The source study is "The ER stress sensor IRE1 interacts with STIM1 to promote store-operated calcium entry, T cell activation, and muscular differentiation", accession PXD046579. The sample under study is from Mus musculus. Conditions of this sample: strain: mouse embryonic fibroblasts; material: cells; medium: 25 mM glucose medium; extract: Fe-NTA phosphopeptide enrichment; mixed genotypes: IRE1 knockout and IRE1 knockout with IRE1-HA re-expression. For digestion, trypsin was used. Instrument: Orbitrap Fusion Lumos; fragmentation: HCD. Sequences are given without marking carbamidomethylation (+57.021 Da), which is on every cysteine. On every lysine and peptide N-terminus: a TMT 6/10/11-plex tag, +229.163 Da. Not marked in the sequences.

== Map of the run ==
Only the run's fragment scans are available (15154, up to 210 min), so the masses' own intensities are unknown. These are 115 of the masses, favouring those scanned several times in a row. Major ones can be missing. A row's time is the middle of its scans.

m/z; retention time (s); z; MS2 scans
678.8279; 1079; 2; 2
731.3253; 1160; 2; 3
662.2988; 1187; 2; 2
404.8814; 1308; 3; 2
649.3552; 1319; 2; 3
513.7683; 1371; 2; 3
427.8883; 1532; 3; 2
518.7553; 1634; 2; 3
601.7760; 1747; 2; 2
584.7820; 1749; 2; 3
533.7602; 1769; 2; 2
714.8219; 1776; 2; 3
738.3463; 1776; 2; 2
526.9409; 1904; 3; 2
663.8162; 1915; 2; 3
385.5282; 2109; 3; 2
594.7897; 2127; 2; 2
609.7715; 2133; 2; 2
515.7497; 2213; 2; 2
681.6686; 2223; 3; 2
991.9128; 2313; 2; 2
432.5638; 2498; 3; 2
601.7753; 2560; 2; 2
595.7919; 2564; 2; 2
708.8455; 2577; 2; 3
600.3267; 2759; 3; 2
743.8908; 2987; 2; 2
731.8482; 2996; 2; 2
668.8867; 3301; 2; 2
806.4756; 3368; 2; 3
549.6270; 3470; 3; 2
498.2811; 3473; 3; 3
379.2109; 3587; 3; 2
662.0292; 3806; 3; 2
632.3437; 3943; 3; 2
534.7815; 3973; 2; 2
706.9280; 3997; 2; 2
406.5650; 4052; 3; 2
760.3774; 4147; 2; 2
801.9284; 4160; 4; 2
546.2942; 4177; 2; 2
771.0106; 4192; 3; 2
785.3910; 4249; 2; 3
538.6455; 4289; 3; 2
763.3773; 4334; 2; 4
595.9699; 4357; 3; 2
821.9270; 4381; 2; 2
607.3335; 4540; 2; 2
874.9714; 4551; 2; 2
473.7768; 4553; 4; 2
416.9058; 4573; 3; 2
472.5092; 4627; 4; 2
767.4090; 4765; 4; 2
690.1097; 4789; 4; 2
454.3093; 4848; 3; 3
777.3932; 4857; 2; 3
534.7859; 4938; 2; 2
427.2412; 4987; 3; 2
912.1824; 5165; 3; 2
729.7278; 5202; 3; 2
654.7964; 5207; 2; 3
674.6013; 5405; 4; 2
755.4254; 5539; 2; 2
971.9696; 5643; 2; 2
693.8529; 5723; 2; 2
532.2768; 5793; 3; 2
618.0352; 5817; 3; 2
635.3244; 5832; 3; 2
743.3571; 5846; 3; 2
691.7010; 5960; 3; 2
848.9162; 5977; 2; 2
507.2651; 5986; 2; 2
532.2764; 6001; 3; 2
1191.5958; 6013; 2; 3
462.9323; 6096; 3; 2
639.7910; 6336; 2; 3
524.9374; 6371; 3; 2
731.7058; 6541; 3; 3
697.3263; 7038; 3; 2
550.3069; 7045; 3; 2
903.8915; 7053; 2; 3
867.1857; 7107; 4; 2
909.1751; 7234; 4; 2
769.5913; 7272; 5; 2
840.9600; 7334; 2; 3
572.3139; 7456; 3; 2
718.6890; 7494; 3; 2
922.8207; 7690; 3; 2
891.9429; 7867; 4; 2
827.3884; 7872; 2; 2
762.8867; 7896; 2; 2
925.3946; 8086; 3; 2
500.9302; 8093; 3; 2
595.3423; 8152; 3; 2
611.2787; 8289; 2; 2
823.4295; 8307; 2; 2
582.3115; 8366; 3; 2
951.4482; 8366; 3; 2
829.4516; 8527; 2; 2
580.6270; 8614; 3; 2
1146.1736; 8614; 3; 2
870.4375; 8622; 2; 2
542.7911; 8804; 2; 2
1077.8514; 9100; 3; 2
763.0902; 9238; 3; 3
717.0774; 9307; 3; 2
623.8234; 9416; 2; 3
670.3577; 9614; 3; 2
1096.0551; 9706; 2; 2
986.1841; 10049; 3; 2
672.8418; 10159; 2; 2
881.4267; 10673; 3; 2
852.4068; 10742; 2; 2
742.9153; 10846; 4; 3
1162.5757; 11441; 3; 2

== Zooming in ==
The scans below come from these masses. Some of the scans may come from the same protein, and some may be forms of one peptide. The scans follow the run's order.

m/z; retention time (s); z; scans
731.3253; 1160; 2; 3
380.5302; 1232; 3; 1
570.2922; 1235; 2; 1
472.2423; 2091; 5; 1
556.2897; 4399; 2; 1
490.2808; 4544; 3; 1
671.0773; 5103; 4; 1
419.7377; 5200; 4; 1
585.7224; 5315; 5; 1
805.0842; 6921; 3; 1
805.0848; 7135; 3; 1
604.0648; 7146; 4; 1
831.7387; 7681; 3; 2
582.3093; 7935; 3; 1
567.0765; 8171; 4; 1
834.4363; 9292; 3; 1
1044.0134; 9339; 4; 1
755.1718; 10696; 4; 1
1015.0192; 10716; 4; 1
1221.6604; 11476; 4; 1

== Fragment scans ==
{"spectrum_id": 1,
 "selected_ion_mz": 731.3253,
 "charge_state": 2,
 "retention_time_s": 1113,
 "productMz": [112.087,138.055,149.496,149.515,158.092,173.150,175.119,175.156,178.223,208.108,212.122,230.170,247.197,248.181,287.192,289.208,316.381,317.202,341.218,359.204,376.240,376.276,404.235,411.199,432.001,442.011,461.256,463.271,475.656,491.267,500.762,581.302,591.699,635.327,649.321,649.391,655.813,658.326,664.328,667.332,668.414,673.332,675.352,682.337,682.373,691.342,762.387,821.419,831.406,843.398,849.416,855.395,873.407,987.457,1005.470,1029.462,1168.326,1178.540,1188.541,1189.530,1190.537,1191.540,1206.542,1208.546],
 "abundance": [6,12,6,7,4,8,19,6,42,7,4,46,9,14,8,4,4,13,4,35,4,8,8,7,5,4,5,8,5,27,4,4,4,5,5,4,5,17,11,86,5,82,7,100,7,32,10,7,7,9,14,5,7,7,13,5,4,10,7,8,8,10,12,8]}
Candidates, best first: {"SSSPSSSSS(ph)PSR": "95%"}
From: Apoptotic chromatin condensation inducer in the nucleus (Acin1, Q9JIX8)
Assignments:
  682.337 p-H3PO4^2
  230.170 whole tag
  359.204 y3
  491.267 b3
  175.119 y1
  849.416 b7
  1005.470 b9-H3PO4
  317.202 b1
  762.387 b6
  463.271 a3
  404.235 b2
  675.352 b5
  873.407 y9-H3PO4
  831.406 b7-H2O
  821.419 a7
  112.087 immonium R-NH3
  376.240 a2
  289.208 a1
  158.092 y1-NH3

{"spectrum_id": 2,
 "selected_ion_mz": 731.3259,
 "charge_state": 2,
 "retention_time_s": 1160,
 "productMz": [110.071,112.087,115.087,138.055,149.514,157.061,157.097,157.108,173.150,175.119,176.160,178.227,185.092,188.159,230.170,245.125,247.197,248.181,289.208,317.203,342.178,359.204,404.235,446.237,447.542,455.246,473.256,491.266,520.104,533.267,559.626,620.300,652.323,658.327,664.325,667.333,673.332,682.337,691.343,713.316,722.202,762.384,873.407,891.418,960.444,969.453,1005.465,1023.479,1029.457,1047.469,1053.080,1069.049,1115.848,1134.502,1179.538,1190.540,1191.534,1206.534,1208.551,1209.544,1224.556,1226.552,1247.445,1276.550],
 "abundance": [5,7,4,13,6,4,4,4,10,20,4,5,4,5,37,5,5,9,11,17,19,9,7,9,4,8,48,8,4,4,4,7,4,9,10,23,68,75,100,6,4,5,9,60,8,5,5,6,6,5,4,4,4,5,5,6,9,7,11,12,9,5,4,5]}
The same precursor as scan 1. A modification may sit on another residue here, which would move the fragments between the two sites. Shared peaks include that scan's b1, b2, y1 and y3.
Candidates, best first: {"SSS(ph)PSSSSSPSR": "95%"}
From: Apoptotic chromatin condensation inducer in the nucleus (Acin1, Q9JIX8)
Assignments:
  682.337 p-H3PO4^2
  891.418 y9
  473.256 b3-H3PO4
  230.170 whole tag
  175.119 y1
  342.178 y3-NH3
  317.203 b1
  289.208 a1
  873.407 y9-H2O
  359.204 y3
  446.237 y4
  960.444 y10-H3PO4
  112.087 immonium R-NH3
  404.235 b2
  620.300 y6
  1047.469 y11-H3PO4
  245.125 y2-NH3
  1005.465 b9-H3PO4
  533.267 y5
  157.108 y1-H2O

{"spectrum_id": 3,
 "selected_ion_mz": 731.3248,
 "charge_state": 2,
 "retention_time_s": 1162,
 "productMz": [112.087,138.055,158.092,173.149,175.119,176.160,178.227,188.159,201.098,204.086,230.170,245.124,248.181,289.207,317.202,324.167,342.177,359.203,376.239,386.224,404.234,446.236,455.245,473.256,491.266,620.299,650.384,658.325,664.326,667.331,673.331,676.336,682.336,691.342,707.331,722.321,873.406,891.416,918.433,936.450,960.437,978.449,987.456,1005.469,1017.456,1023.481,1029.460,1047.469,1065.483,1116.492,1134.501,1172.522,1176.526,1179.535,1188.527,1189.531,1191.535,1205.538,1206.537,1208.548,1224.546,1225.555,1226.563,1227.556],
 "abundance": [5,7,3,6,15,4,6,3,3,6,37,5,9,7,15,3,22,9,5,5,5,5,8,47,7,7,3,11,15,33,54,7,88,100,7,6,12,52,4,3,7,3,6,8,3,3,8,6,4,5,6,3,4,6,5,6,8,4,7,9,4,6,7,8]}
Same precursor as scan 1. A modification may sit on another residue here, which would move the fragments between the two sites. The peaks in common include that scan's b1, b2, y1 and y3.
Candidates, best first: {"SSS(ph)PSSSSSPSR": "90%"}
From: Apoptotic chromatin condensation inducer in the nucleus (Acin1, Q9JIX8)
Assignments:
  682.336 p-H3PO4^2
  891.416 y9
  473.256 b3-H3PO4
  230.170 whole tag
  342.177 y3-NH3
  175.119 y1
  317.202 b1
  873.406 y9-H2O
  359.203 y3
  1005.469 b9-H3PO4
  707.331 y7
  289.207 a1
  960.437 y10-H3PO4
  620.299 y6
  1047.469 y11-H3PO4
  722.321 p-H2O^2
  404.234 b2
  112.087 immonium R-NH3
  446.236 y4
  245.124 y2-NH3
  386.224 b2-H2O
  376.239 a2
  918.433 b8-H3PO4
  158.092 y1-NH3

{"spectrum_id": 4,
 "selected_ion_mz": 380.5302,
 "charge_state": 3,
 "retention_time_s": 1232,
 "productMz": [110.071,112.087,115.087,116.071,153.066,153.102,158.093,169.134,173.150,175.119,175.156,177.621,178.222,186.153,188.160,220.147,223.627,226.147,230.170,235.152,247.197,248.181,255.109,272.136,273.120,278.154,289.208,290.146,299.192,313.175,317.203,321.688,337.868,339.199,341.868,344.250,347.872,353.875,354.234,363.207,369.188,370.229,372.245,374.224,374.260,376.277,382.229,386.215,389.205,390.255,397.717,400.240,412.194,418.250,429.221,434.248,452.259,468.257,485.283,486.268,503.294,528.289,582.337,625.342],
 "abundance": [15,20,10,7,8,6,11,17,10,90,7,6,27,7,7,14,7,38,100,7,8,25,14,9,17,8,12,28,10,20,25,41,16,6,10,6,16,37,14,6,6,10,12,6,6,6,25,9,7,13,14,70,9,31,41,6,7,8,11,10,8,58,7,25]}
Candidates, best first: {"ST(ph)PVRDR": "99%"}
From: Apoptotic chromatin condensation inducer in the nucleus (Acin1, Q9JIX8)
Assignments:
  230.170 whole tag
  175.119 y1
  400.240 b2-H3PO4
  528.289 y4-NH3
  429.221 y3-NH3
  321.688 y5^2
  290.146 y2
  625.342 y5-NH3
  317.203 b1
  112.087 immonium R-NH3
  313.175 y5-NH3^2
  273.120 y2-NH3
  347.872 p-H3PO4^3
  289.208 a1
  158.093 y1-NH3
  412.194 y6^2
  272.136 y2-H2O
  468.257 PVRD internal
  223.627 y3^2
  434.248 b6-H3PO4^2
  363.207 y6-H3PO4^2

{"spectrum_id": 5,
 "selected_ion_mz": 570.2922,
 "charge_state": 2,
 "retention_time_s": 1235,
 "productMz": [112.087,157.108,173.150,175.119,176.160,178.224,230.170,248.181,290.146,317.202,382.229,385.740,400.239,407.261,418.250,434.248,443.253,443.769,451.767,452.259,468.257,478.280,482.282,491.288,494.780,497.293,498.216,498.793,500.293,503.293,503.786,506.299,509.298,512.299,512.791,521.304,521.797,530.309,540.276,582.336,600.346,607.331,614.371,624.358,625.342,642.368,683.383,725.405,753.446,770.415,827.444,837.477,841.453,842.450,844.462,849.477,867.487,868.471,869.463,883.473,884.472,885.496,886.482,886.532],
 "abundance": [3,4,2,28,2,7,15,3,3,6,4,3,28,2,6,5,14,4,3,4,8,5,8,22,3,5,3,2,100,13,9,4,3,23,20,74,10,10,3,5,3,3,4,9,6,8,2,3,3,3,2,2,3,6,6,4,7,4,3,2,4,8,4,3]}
Same neutral mass as scan 4, at another charge and at about the same time. Shared peaks include that scan's b1, y1 and y2.
Candidates, best first: {"ST(ph)PVRDR": "99%"}
From: Apoptotic chromatin condensation inducer in the nucleus (Acin1, Q9JIX8)
Assignments:
  521.304 p-H3PO4^2
  175.119 y1
  400.239 b2-H3PO4
  230.170 whole tag
  624.358 y5-H2O
  642.368 y5
  468.257 PVRD internal
  867.487 b6-H3PO4
  317.202 b1
  625.342 y5-NH3
  497.293 b3-H3PO4
  434.248 b6-H3PO4^2
  157.108 y1-H2O
  290.146 y2
  498.216 b2
  112.087 immonium R-NH3
  725.405 y6-H3PO4

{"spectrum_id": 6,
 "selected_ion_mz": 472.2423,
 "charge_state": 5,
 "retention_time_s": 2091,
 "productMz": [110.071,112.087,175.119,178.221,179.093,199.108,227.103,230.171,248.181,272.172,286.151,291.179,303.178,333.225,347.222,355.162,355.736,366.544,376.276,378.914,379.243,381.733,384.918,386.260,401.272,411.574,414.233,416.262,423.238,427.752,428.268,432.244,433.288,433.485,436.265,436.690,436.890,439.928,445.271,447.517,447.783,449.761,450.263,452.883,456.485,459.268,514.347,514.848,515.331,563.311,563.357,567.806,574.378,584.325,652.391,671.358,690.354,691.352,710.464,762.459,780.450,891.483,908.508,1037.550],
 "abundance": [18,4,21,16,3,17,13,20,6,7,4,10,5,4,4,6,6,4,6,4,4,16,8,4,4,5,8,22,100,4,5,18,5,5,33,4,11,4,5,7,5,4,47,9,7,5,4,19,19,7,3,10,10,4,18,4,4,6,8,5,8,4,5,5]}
Candidates, best first: {"GRHLS(ph)HPEPEQQHVIQR": "99%"}
From: Apoptotic chromatin condensation inducer in the nucleus (Acin1, Q9JIX8)
Assignments:
  450.263 b6-H3PO4^2
  416.262 y3
  175.119 y1
  230.171 whole tag
  515.331 y4
  110.071 immonium H
  652.391 y5
  381.733 b5-H3PO4^2
  567.806 y9^2
  780.450 y6
  563.311 b8-H3PO4^2
  355.162 PEQ internal
  908.508 y7
  762.459 b5-H3PO4
  303.178 y2
  1037.550 y8
  286.151 y2-NH3
  347.222 b4^2
  891.483 y7-NH3
  112.087 immonium R-NH3

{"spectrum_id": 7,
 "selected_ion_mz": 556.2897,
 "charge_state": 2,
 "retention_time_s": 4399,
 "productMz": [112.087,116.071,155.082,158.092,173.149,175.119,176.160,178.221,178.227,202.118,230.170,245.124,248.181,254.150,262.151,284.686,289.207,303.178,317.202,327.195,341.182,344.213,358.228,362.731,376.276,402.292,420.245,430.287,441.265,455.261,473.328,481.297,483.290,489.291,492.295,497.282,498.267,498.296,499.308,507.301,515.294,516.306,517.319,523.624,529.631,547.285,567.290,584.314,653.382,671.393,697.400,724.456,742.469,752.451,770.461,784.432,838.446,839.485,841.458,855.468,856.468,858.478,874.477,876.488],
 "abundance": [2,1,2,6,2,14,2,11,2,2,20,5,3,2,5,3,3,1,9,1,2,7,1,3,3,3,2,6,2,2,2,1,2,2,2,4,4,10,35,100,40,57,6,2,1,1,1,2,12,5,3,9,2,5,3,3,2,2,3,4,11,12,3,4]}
Candidates, best first: {"SLS(ph)PGVSR": "99%"}
From: Apoptotic chromatin condensation inducer in the nucleus (Acin1, Q9JIX8)
Assignments:
  507.301 p-H3PO4^2
  515.294 y5
  499.308 b3-H3PO4
  230.170 whole tag
  175.119 y1
  653.382 b5-H3PO4
  317.202 b1
  430.287 b2
  158.092 y1-NH3
  245.124 y2-NH3
  752.451 b6-H3PO4
  262.151 y2
  498.267 y5-NH3
  497.282 y5-H2O
  289.207 a1
  402.292 a2
  697.400 y7-H3PO4
  839.485 b7-H3PO4
  584.314 y6-H3PO4
  341.182 PGVS internal
  254.150 PGV internal
  155.082 PG internal
  112.087 immonium R-NH3
  547.285 p-H2O^2

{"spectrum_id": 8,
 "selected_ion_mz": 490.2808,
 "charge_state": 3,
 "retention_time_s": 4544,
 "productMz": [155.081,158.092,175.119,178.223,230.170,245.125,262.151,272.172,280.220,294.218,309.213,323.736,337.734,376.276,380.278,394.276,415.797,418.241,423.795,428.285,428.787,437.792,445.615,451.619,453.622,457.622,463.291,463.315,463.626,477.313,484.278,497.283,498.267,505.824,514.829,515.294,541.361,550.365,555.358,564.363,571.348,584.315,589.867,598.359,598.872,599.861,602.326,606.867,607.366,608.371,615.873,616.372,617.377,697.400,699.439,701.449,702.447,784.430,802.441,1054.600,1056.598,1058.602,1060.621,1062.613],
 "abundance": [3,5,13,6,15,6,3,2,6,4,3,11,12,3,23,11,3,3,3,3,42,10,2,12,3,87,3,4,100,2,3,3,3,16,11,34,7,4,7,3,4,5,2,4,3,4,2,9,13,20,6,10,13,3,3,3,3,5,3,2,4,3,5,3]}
Against scan 7, this peptide measures about 357.26 Da heavier. Shared peaks include scan 7's y1, y2 and y5.
Candidates, best first: {"KSLS(ph)PGVSR": "99%"}
From: Apoptotic chromatin condensation inducer in the nucleus (Acin1, Q9JIX8)
Assignments:
  457.622 p-H3PO4^3
  428.787 b4-H3PO4^2
  515.294 y5
  505.824 b6-H3PO4^2
  230.170 whole tag
  175.119 y1
  337.734 b2^2
  394.276 b3^2
  555.358 b7-H3PO4^2
  245.125 y2-NH3
  784.430 y8-H3PO4
  158.092 y1-NH3
  584.315 y6-H3PO4
  294.218 b1^2
  497.283 y5-H2O
  498.267 y5-NH3
  262.151 y2
  598.872 b8-H3PO4^2
  697.400 y7-H3PO4
  418.241 y4
  484.278 p-H2O^3
  155.081 PG internal
  477.313 b5-H3PO4^2

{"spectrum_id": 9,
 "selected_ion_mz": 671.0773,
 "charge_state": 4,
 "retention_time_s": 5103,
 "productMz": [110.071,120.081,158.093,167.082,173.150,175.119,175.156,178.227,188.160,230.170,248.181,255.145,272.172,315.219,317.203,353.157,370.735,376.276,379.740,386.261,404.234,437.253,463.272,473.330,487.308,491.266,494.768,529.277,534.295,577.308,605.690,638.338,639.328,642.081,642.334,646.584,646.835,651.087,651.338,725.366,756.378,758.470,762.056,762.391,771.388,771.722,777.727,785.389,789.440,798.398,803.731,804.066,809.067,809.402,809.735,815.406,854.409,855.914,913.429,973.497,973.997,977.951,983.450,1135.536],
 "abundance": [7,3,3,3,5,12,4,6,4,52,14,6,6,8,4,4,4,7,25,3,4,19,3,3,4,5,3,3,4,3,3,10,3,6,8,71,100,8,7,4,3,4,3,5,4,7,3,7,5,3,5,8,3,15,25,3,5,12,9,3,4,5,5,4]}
Candidates, best first: {"SSSFSEEKGES(ph)DDEKPR": "99%"}
From: Apoptotic chromatin condensation inducer in the nucleus (Acin1, Q9JIX8)
Assignments:
  646.835 p-H3PO4^4 iso1
  646.584 p-H3PO4^4
  230.170 whole tag
  379.740 y4^2
  437.253 y5^2
  855.914 b12-H3PO4^2
  175.119 y1
  638.338 b4
  913.429 b13-H3PO4^2
  315.219 y3^2
  255.145 y2-NH3
  272.172 y2
  983.450 b7
  491.266 b3
  854.409 b6
  977.951 b14-H3PO4^2
  973.997 y13-H3PO4^2 iso1
  317.203 b1
  404.234 b2
  758.470 y4
  370.735 y4-H2O^2
  725.366 b5
  158.093 y1-NH3
  529.277 y7-H3PO4^2
  120.081 immonium F
  973.497 y13-H3PO4^2
  494.768 y6^2
  798.398 b11-H3PO4^2
  463.272 a3

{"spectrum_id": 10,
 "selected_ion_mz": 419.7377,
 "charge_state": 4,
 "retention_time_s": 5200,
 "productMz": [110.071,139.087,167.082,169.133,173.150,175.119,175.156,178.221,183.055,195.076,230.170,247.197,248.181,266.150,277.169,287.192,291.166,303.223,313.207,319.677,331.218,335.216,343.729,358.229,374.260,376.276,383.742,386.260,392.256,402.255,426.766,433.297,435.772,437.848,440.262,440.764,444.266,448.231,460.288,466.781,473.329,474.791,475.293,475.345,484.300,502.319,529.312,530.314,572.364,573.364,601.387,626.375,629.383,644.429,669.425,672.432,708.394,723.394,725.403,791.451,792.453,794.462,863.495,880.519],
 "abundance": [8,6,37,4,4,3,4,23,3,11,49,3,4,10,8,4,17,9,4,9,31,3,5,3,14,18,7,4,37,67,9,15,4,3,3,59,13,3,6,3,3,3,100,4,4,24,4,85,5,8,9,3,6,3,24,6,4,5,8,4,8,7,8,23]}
Candidates, best first: {"TAQVPS(ph)PPRGK": "99%"}
From: Apoptotic chromatin condensation inducer in the nucleus (Acin1, Q9JIX8)
Assignments:
  475.293 y7-H3PO4^2
  530.314 b3
  402.255 b2
  230.170 whole tag
  392.256 y5^2
  331.218 b1
  669.425 y4-NH3
  502.319 a3
  376.276 y1
  433.297 y2
  374.260 a2
  303.223 a1
  426.766 y6-H3PO4^2
  601.387 a4
  383.742 y5-NH3^2
  629.383 b4
  343.729 y4^2
  335.216 y4-NH3^2

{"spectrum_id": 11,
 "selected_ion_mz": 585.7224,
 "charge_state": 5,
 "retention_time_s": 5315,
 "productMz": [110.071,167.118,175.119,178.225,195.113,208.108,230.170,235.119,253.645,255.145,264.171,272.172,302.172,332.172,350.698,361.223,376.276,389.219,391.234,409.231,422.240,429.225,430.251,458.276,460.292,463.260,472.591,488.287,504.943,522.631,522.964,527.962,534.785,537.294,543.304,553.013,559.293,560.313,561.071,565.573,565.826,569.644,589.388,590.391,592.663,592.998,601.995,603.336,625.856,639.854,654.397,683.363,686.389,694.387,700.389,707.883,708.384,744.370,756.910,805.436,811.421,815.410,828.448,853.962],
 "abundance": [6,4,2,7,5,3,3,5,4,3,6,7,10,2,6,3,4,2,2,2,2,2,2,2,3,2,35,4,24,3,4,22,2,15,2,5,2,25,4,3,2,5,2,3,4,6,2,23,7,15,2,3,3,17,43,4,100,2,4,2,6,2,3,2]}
Candidates, best first: {"AEEQGAPRPLHPPPPPPVQPPPHPR": "99%"}
From: Apoptotic chromatin condensation inducer in the nucleus (Acin1, Q9JIX8)
Assignments:
  708.384 b11^2
  700.389 y6
  472.591 b11^3
  504.943 b12^3
  603.336 y5
  537.294 b13^3
  639.854 b10^2
  302.172 y5^2
  272.172 y2
  110.071 immonium H
  811.421 y7-NH3
  350.698 y6^2
  569.644 b14^3
  195.113 PP internal
  235.119 HP internal
  167.118 PP-CO internal
  488.287 PPPPV internal
  756.910 b12^2
  253.645 y4^2
  828.448 y7
  683.363 y6-NH3
  230.170 whole tag
  255.145 y2-NH3
  601.995 b15^3
  559.293 b3
  175.119 y1
  805.436 b13^2
  391.234 PPPV internal
  815.410 b6
  389.219 PPPP internal
  422.240 PPVQ internal
  409.231 y3
  853.962 b14^2
  534.785 b8^2
  430.251 b2
  429.225 HPPP internal
  332.172 HPP internal
  744.370 b5

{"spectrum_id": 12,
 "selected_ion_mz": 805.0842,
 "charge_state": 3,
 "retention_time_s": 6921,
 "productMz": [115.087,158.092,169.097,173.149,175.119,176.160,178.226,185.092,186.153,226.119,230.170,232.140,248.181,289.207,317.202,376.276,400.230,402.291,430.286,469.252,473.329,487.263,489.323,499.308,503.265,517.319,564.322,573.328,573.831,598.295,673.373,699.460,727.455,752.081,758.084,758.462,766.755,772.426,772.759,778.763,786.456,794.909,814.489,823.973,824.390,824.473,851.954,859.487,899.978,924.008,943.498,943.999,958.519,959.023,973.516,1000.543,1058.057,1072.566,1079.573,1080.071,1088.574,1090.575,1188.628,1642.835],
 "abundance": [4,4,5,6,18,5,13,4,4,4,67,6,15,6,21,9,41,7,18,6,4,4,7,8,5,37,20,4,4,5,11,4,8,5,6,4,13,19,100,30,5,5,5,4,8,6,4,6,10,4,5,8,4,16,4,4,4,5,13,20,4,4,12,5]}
Candidates, best first: {"SLSPLSGTTDTKAES(ph)PAGR": "99%"}
From: Apoptotic chromatin condensation inducer in the nucleus (Acin1, Q9JIX8)
Assignments:
  230.170 whole tag
  400.230 y4
  517.319 b3
  317.202 b1
  564.322 y9-H3PO4^2
  772.426 p-H3PO4^3
  175.119 y1
  430.286 b2
  1188.628 b10
  899.978 y16-H3PO4^2
  499.308 b3-H2O
  727.455 b5
  943.999 y17-H3PO4^2 iso1
  402.291 a2
  489.323 a3
  232.140 y2
  859.487 b13^2
  824.473 b12^2 iso1
  289.207 a1
  469.252 y5-H3PO4
  814.489 b6
  598.295 y6-H3PO4
  943.498 y17-H3PO4^2
  794.909 y14-H3PO4^2
  699.460 a5
  226.119 PAG internal
  158.092 y1-NH3
  823.973 b12^2
  924.008 b14^2
  958.519 b15-H3PO4^2

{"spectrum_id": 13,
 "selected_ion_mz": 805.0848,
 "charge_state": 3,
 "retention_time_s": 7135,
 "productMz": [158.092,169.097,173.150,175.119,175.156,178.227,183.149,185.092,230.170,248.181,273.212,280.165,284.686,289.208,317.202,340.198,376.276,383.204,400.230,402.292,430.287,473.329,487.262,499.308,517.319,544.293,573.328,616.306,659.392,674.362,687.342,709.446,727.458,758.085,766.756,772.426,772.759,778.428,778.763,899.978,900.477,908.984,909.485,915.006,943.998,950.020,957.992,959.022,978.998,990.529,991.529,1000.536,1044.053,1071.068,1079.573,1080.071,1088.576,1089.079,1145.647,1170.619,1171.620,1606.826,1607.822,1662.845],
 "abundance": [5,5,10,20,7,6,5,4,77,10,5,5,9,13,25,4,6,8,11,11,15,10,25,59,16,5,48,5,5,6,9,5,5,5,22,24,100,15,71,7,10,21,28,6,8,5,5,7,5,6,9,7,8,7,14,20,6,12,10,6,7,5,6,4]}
Candidates, best first: {"SLSPLS(ph)GTTDTKAESPAGR": "40%", "SLS(ph)PLSGTTDTKAESPAGR": "40%", "SLSPLSGT(ph)TDTKAESPAGR": "10%"}
From: Apoptotic chromatin condensation inducer in the nucleus (Acin1, Q9JIX8)
Assignments for the leading candidate:
  230.170 whole tag
  499.308 b3-H2O
  573.328 y9^2
  487.262 y5
  317.202 b1
  772.426 p-H3PO4^3
  175.119 y1
  517.319 b3
  430.287 b2
  289.208 a1
  400.230 y4
  402.292 a2
  900.477 y16-H3PO4^2 iso1
  1145.647 y9
  687.342 y7
  383.204 y4-NH3
  899.978 y16-H3PO4^2
  1171.620 b10-H3PO4 iso1
  915.006 b14-H3PO4^2
  1170.619 b10-H3PO4
  709.446 b5-H2O
  616.306 y6
  158.092 y1-NH3
  659.392 TKAE internal
  727.458 b5

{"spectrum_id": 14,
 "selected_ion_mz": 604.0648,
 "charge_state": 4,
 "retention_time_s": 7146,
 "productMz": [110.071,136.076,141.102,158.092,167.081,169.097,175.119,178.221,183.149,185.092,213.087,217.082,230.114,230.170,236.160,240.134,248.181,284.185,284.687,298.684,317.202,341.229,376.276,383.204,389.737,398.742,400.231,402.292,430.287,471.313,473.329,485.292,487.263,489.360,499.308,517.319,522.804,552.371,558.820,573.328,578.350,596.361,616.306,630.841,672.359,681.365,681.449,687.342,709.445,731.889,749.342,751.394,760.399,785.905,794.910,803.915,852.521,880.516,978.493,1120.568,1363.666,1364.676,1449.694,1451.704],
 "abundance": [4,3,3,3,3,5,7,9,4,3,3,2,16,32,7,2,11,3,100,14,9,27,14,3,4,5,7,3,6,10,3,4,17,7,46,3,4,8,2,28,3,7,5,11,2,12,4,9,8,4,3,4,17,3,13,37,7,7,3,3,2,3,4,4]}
Same neutral mass as scan 12, at another charge, but 4 min later. A modification may sit on another residue here, which would move the fragments between the two sites. The peaks in common include that scan's b1, b2, y1 and y4.
Candidates, best first: {"SLS(ph)PLSGTTDTKAESPAGR": "98%"}
From: Apoptotic chromatin condensation inducer in the nucleus (Acin1, Q9JIX8)
Assignments:
  499.308 b3-H3PO4
  803.915 y14^2
  230.170 whole tag
  573.328 y9^2
  760.399 y13^2
  487.263 y5
  794.910 y14-H2O^2
  681.365 y11^2
  630.841 y10^2
  317.202 b1
  687.342 y7
  709.445 b5-H3PO4
  175.119 y1
  596.361 b4-H3PO4
  400.231 y4
  430.287 b2
  616.306 y6
  169.097 PA internal
  731.889 y12^2
  751.394 y13-H2O^2
  522.804 y8^2
  383.204 y4-NH3
  141.102 PA-CO internal
  167.081 SP-H2O internal
  402.292 a2
  158.092 y1-NH3
  185.092 SP internal
  672.359 y11-H2O^2
  217.082 TD internal

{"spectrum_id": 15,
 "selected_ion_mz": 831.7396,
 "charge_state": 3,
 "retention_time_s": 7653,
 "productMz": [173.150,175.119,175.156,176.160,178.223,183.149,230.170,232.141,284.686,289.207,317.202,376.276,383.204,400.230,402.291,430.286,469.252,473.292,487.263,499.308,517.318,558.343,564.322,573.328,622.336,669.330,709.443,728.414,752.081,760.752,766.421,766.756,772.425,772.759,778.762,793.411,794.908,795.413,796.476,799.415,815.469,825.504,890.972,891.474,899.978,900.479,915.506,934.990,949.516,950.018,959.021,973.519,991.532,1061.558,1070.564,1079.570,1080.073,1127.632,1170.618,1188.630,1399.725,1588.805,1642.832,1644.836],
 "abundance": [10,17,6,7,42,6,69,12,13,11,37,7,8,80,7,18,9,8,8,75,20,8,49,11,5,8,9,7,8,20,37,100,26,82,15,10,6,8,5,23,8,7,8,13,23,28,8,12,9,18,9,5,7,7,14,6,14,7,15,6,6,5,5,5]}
Compared with scan 12, the neutral mass is about 79.97 Da heavier. Shared peaks include that scan's b1, b2, y1, y2 and y4.
Candidates, best first: {"SLS(ph)PLSGTTDTKAES(ph)PAGR": "95%"}
From: Apoptotic chromatin condensation inducer in the nucleus (Acin1, Q9JIX8)
Assignments:
  400.230 y4
  499.308 b3-H3PO4
  230.170 whole tag
  564.322 y9-H3PO4^2
  317.202 b1
  900.479 y16-H3PO4^2 iso1
  899.978 y16-H3PO4^2
  430.286 b2
  175.119 y1
  1170.618 b10-H3PO4
  232.141 y2
  289.207 a1
  709.443 b5-H3PO4
  469.252 y5-H3PO4
  669.330 y7-H3PO4
  383.204 y4-NH3
  558.343 KAE internal
  795.413 y14-H3PO4^2 iso1
  402.291 a2
  1127.632 y9-H3PO4
  794.908 y14-H3PO4^2
  796.476 b6-H3PO4
  1588.805 y14-H3PO4

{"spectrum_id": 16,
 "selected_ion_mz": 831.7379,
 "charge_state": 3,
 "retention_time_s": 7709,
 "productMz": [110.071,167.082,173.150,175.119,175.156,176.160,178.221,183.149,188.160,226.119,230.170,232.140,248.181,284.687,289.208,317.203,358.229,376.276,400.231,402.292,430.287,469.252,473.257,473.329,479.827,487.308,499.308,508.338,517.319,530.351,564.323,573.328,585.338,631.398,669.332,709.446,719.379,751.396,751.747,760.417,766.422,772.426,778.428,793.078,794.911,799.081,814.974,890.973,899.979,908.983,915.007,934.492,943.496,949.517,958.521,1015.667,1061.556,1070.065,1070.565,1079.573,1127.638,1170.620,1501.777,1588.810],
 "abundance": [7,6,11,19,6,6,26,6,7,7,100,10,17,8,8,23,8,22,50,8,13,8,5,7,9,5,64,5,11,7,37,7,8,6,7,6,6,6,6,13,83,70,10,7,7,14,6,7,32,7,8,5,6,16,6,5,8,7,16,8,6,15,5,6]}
The same precursor as scan 15. Recurring here: scan 15's b1, b2, y1, y2 and y4.
Candidates, best first: {"SLS(ph)PLSGTTDTKAES(ph)PAGR": "99%"}
From: Apoptotic chromatin condensation inducer in the nucleus (Acin1, Q9JIX8)
Assignments:
  230.170 whole tag
  499.308 b3-H3PO4
  400.231 y4
  564.323 y9-H3PO4^2
  899.979 y16-H3PO4^2
  317.203 b1
  175.119 y1
  1170.620 b10-H3PO4
  799.081 p-H3PO4^3
  430.287 b2
  232.140 y2
  402.292 a2
  915.007 b14-H3PO4^2
  469.252 y5-H3PO4
  289.208 a1
  794.911 y14-H3PO4^2
  669.332 y7-H3PO4
  226.119 PAG internal
  530.351 TKA internal
  814.974 b12-H3PO4^2
  1127.638 y9-H3PO4
  1588.810 y14-H3PO4
  751.396 y13-H3PO4^2
  709.446 b5-H3PO4
  1501.777 y13-H3PO4

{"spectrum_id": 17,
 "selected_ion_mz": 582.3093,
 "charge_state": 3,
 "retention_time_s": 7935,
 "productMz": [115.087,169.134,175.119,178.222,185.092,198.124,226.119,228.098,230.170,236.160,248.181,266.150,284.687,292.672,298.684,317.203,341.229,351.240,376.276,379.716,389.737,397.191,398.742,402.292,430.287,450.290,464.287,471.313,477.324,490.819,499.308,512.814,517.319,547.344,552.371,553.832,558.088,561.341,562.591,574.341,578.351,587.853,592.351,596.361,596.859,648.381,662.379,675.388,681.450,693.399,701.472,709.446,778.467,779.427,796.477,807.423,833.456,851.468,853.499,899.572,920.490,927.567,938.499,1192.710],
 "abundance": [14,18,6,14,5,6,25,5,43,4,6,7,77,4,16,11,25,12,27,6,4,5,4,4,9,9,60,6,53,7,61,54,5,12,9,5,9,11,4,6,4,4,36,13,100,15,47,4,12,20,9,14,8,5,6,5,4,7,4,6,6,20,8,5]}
Candidates, best first: {"SLS(ph)PLSGTTDTK": "99%"}
From: Apoptotic chromatin condensation inducer in the nucleus (Acin1, Q9JIX8)
Assignments:
  499.308 b3-H3PO4
  477.324 y2
  230.170 whole tag
  592.351 y3
  376.276 y1
  693.399 y4
  709.446 b5-H3PO4
  596.361 b4-H3PO4
  317.203 b1
  430.287 b2
  938.499 y7
  851.468 y6
  574.341 y3-H2O
  920.490 y7-H2O
  796.477 b6-H3PO4
  779.427 a5
  807.423 b5
  853.499 b7-H3PO4
  402.292 a2
  675.388 y4-H2O
  833.456 y6-H2O

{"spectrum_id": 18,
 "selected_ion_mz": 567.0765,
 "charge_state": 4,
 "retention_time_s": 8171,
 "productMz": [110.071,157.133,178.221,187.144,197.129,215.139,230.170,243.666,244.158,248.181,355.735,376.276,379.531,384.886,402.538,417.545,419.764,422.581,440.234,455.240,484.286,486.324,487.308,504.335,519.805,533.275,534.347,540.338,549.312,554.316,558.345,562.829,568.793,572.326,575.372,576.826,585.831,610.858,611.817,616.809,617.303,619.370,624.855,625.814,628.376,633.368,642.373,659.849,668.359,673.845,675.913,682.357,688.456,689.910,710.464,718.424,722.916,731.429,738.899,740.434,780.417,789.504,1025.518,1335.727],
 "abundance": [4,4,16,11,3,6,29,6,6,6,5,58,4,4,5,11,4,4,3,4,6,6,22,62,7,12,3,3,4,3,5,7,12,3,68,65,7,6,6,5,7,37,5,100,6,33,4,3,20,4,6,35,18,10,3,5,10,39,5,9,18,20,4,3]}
Candidates, best first: {"RRVS(ph)QEANLLTLAQK": "99%"}
From: Mitotic deacetylase associated SANT domain protein (Mideas, E9Q2I4)
Assignments:
  625.814 b8^2
  575.372 y3
  576.826 b8-H3PO4^2
  504.335 y2
  376.276 y1
  682.357 b9^2
  633.368 b9-H3PO4^2
  230.170 whole tag
  487.308 y2-NH3
  789.504 y5
  780.417 b11-H2O^2
  688.456 y4
  568.793 b7^2
  533.275 b6^2
  417.545 b8^3
  187.144 LT-CO internal
  689.910 b10-H3PO4^2
  740.434 b11-H3PO4^2
  617.303 b8-NH3^2
  519.805 b7-H3PO4^2
  244.158 y2-NH3^2
  486.324 y2-H2O
  484.286 b6-H3PO4^2
  215.139 LT internal
  738.899 b10^2
  558.345 y3-NH3
  616.809 b8-H2O^2
  355.735 b4-H3PO4^2
  419.764 b5-H3PO4^2
  455.240 b9^3
  379.531 b7^3
  673.845 b9-NH3^2
  710.464 b4-H3PO4
  197.129 LT-H2O internal

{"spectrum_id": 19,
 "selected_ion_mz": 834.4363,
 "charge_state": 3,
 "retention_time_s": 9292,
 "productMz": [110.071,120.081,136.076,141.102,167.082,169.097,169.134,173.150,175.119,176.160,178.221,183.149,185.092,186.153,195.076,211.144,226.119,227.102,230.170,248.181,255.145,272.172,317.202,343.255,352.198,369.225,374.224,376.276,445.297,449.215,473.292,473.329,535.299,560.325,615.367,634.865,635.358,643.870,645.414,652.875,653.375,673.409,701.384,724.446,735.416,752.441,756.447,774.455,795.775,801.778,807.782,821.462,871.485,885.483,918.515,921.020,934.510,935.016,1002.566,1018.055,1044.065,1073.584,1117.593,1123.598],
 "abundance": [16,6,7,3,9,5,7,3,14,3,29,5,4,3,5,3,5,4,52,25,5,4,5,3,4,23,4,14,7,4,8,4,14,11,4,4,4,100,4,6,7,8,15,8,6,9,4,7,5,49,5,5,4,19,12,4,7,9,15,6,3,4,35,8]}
Candidates, best first: {"SGVSITIDDPVRTAQVPS(ph)PPR": "99%"}
From: Apoptotic chromatin condensation inducer in the nucleus (Acin1, Q9JIX8)
Assignments:
  643.870 y12-H3PO4^2
  230.170 whole tag
  801.778 p-H3PO4^3
  1117.593 b9
  369.225 y3
  885.483 b15^2
  701.384 y13-H3PO4^2
  1002.566 b8
  535.299 y5-H3PO4
  175.119 y1
  560.325 b4
  935.016 b16^2
  673.409 b5
  473.292 b3
  653.375 PVRTAQ internal
  774.455 b6
  445.297 a3
  934.510 y9-H3PO4
  735.416 b12^2
  1018.055 b18-H3PO4^2
  821.462 b14^2
  317.202 b1
  255.145 y2-NH3
  272.172 y2
  645.414 a5
  756.447 b6-H2O
  352.198 y3-NH3
  374.224 b2
  1044.065 y20-H3PO4^2

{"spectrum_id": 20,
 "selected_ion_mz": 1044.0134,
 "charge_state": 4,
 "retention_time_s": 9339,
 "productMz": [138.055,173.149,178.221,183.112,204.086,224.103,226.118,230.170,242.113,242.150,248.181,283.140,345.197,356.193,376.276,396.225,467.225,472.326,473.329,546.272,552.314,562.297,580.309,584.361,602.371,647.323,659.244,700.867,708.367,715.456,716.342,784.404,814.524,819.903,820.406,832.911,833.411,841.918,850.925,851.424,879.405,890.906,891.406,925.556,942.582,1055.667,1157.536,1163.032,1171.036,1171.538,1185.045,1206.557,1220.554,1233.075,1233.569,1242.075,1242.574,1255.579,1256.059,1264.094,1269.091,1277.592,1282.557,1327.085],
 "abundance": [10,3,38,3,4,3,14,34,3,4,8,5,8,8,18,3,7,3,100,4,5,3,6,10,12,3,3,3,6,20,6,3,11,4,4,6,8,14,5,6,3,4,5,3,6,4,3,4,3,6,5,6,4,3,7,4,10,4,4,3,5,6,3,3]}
Candidates, best first: {"DSNTS(ph)YTETKDPSCGQEAAAPSGPQLQVLEPK": "75%", "DSNTSYT(ph)ETKDPSCGQEAAAPSGPQLQVLEPK": "15%", "DSNTSYTET(ph)KDPSCGQEAAAPSGPQLQVLEPK": "5%"}
From: Apoptotic chromatin condensation inducer in the nucleus (Acin1, Q9JIX8)
Assignments for the leading candidate:
  473.329 y2
  230.170 whole tag
  715.456 y4
  376.276 y1
  841.918 b11-H3PO4^2
  226.118 PQ internal
  602.371 y3
  814.524 y5
  584.361 y3-H2O
  1242.574 b19-H3PO4^2 iso1
  345.197 b1
  467.225 PSGPQ internal
  1171.538 b17-H3PO4^2 iso1
  1277.592 b20-H3PO4^2
  942.582 y6
  1206.557 b18-H3PO4^2
  716.342 b5-H3PO4
  580.309 PSGPQL internal
  283.140 GPQ internal
  891.406 b11^2 iso1
  546.272 b3
  242.150 QL internal
  1242.075 b19-H3PO4^2
  890.906 b11^2
  1055.667 y7
  242.113 PSG internal
  647.323 b4
  659.244 PSCGQE internal
  879.405 b6-H3PO4
  784.404 b10-H3PO4^2
  224.103 PSG-H2O internal
  396.225 GPQL internal
  1282.557 b19-NH3^2
  925.556 y6-NH3
  1171.036 b17-H3PO4^2

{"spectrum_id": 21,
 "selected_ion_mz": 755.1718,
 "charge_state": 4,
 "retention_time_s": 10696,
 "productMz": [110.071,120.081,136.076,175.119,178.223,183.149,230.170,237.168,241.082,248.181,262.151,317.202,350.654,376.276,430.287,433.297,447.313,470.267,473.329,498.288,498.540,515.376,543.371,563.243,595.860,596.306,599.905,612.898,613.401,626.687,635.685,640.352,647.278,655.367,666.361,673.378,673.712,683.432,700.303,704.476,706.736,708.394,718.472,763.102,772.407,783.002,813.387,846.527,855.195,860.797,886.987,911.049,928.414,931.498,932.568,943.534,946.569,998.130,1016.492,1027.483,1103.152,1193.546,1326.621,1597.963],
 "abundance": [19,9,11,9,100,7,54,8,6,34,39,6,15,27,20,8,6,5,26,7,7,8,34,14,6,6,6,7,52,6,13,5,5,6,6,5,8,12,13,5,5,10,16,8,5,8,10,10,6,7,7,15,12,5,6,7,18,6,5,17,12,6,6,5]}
Candidates, best first: {"SLIPDIKPLAGQEAVVDLHADDSR": "99%"}
From: Apoptotic chromatin condensation inducer in the nucleus (Acin1, Q9JIX8)
Assignments:
  230.170 whole tag
  613.401 b7^2
  262.151 y2
  543.371 b3
  430.287 b2
  110.071 immonium H
  946.569 b14^2
  1027.483 y9
  718.472 b9^2
  350.654 y6^2
  911.049 b13^2
  563.243 y5
  700.303 y6
  683.432 PDIK internal
  928.414 y8
  1103.152 b17^2
  813.387 y7
  846.527 b12^2
  175.119 y1
  515.376 a3
  317.202 b1
  1326.621 y12
  596.306 PLAGQE internal

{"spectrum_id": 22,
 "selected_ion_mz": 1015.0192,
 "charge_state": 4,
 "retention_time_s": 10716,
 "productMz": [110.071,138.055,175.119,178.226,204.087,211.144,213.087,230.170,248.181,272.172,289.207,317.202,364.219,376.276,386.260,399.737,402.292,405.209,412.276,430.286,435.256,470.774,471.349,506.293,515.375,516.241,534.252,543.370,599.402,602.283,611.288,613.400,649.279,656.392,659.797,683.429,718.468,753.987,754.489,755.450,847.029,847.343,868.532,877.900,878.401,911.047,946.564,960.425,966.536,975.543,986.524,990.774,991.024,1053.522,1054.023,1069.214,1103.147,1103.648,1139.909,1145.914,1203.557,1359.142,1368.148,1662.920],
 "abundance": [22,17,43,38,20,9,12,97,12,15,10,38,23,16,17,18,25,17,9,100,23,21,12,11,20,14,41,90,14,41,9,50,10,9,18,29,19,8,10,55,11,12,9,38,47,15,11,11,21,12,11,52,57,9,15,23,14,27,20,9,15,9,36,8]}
Relative to scan 21, this peptide measures about 1039.39 Da heavier. The peaks in common include that scan's b2, b3, b7^2, b9^2, b13^2, b14^2, b17^2 and y1.
Candidates, best first: {"SLIPDIKPLAGQEAVVDLHADDSRIS(ph)EDETER": "90%", "SLIPDIKPLAGQEAVVDLHADDS(ph)RISEDETER": "10%"}
From: Apoptotic chromatin condensation inducer in the nucleus (Acin1, Q9JIX8)
Assignments for the leading candidate:
  430.286 b2
  230.170 whole tag
  543.370 b3
  755.450 b5
  613.400 b7^2
  878.401 y15-H3PO4^2 iso1
  175.119 y1
  534.252 y4
  602.283 y10-H3PO4^2
  877.900 y15-H3PO4^2
  317.202 b1
  683.429 PDIK internal
  1103.648 b17^2 iso1
  402.292 a2
  110.071 immonium H
  515.375 a3
  718.468 b9^2
  659.797 y11-H3PO4^2
  405.209 y3
  911.047 b13^2
  1203.557 y10-H3PO4
  516.241 y4-H2O
  1103.147 b17^2
  847.343 y7-H3PO4
  213.087 PD internal
  471.349 IK internal
  960.425 y8-H3PO4
  946.564 b14^2
  289.207 a1
  754.489 b10^2 iso1
  649.279 y5
  412.276 b2-H2O
  868.532 b6
  211.144 IP internal
  753.987 b10^2

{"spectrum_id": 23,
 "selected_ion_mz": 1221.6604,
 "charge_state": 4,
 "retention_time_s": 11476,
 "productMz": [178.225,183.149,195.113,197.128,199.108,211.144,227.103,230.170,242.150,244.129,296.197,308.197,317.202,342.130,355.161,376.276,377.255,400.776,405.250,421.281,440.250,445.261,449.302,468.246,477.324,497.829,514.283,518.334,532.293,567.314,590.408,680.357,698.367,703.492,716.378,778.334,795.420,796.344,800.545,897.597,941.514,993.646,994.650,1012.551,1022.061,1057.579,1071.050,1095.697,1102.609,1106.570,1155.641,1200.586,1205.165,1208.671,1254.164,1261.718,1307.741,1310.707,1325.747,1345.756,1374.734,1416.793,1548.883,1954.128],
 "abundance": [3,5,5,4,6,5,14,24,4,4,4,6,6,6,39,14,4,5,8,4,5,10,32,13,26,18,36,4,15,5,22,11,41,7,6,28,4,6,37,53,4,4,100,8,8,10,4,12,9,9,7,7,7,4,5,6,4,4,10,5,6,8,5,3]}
Candidates, best first: {"SQSPS(ph)PPPLPEDLEKAPVVLQPEQIVSEEETPPPLLTK": "60%", "SQS(ph)PSPPPLPEDLEKAPVVLQPEQIVSEEETPPPLLTK": "40%"}
From: Apoptotic chromatin condensation inducer in the nucleus (Acin1, Q9JIX8)
Assignments for the leading candidate:
  994.650 y7
  897.597 y6
  698.367 b5-H3PO4
  355.161 QPE internal
  800.545 y5
  514.283 b3-H2O
  449.302 y6^2
  778.334 b5-H2O
  477.324 y2
  230.170 whole tag
  590.408 y3
  497.829 y7^2
  532.293 b3
  227.103 PE internal
  376.276 y1
  468.246 LQPE internal
  1095.697 y8
  1057.579 b16-H3PO4^2
  445.261 b2
  1325.747 b21-H3PO4^2
  1106.570 b16^2
  1102.609 b9-H3PO4
  1022.061 b15-H3PO4^2
  405.250 PPPL internal
  703.492 y4
  1155.641 b18-H3PO4^2
  1205.165 b19-H3PO4^2
  1200.586 b9
  317.202 b1
  1261.718 b20-H3PO4^2
  796.344 b5
  342.130 PED internal
  199.108 TP internal
  1374.734 b21^2
  308.197 PPL internal
  183.149 PL-CO internal
  400.776 y5^2
  567.314 PEQIV internal
  195.113 PP internal
  211.144 PL internal
  1254.164 b19^2
  1071.050 b15^2
  518.334 PPPLL internal
  197.128 PV internal
  1310.707 b20^2
  421.281 PPLL internal
  795.420 b6-H3PO4
  296.197 PVV internal
  242.150 LQ internal
  941.514 PEDLEK internal

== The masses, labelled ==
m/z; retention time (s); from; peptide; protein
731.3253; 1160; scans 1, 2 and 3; SSSPSSSSS(ph)PSR; Acin1
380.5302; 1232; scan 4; ST(ph)PVRDR; Acin1
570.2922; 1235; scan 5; ST(ph)PVRDR; Acin1
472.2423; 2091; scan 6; GRHLS(ph)HPEPEQQHVIQR; Acin1
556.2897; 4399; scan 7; SLS(ph)PGVSR; Acin1
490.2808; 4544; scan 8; KSLS(ph)PGVSR; Acin1
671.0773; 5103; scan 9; SSSFSEEKGES(ph)DDEKPR; Acin1
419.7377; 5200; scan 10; TAQVPS(ph)PPRGK; Acin1
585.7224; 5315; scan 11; AEEQGAPRPLHPPPPPPVQPPPHPR; Acin1
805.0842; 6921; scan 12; SLSPLSGTTDTKAES(ph)PAGR; Acin1
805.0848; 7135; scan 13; SLSPLS(ph)GTTDTKAESPAGR (site uncertain); Acin1
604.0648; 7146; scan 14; SLS(ph)PLSGTTDTKAESPAGR; Acin1
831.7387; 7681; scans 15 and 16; SLS(ph)PLSGTTDTKAES(ph)PAGR; Acin1
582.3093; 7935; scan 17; SLS(ph)PLSGTTDTK; Acin1
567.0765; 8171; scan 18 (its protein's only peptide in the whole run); RRVS(ph)QEANLLTLAQK; Mideas (rests on one peptide)
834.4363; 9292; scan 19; SGVSITIDDPVRTAQVPS(ph)PPR; Acin1
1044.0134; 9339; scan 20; DSNTS(ph)YTETKDPSCGQEAAAPSGPQLQVLEPK (site uncertain); Acin1
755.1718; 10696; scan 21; SLIPDIKPLAGQEAVVDLHADDSR; Acin1
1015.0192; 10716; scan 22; SLIPDIKPLAGQEAVVDLHADDSRIS(ph)EDETER (site uncertain); Acin1
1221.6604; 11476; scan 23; SQSPS(ph)PPPLPEDLEKAPVVLQPEQIVSEEETPPPLLTK (site uncertain); Acin1

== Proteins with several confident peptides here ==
- Scans 1, 2, 3, 4, 5, 6, 7, 8, 9, 10, 11, 12, 13, 14, 15, 16, 17, 19, 20, 21, 22 and 23: 15 peptides of Apoptotic chromatin condensation inducer in the nucleus (Acin1, Q9JIX8). These scans cover residues 206-222, 387-424, 477-495, 581-592, 654-694, 706-722, 873-904, 986-1008, 1107-1131 and 1328-1334 of its 1338 residues.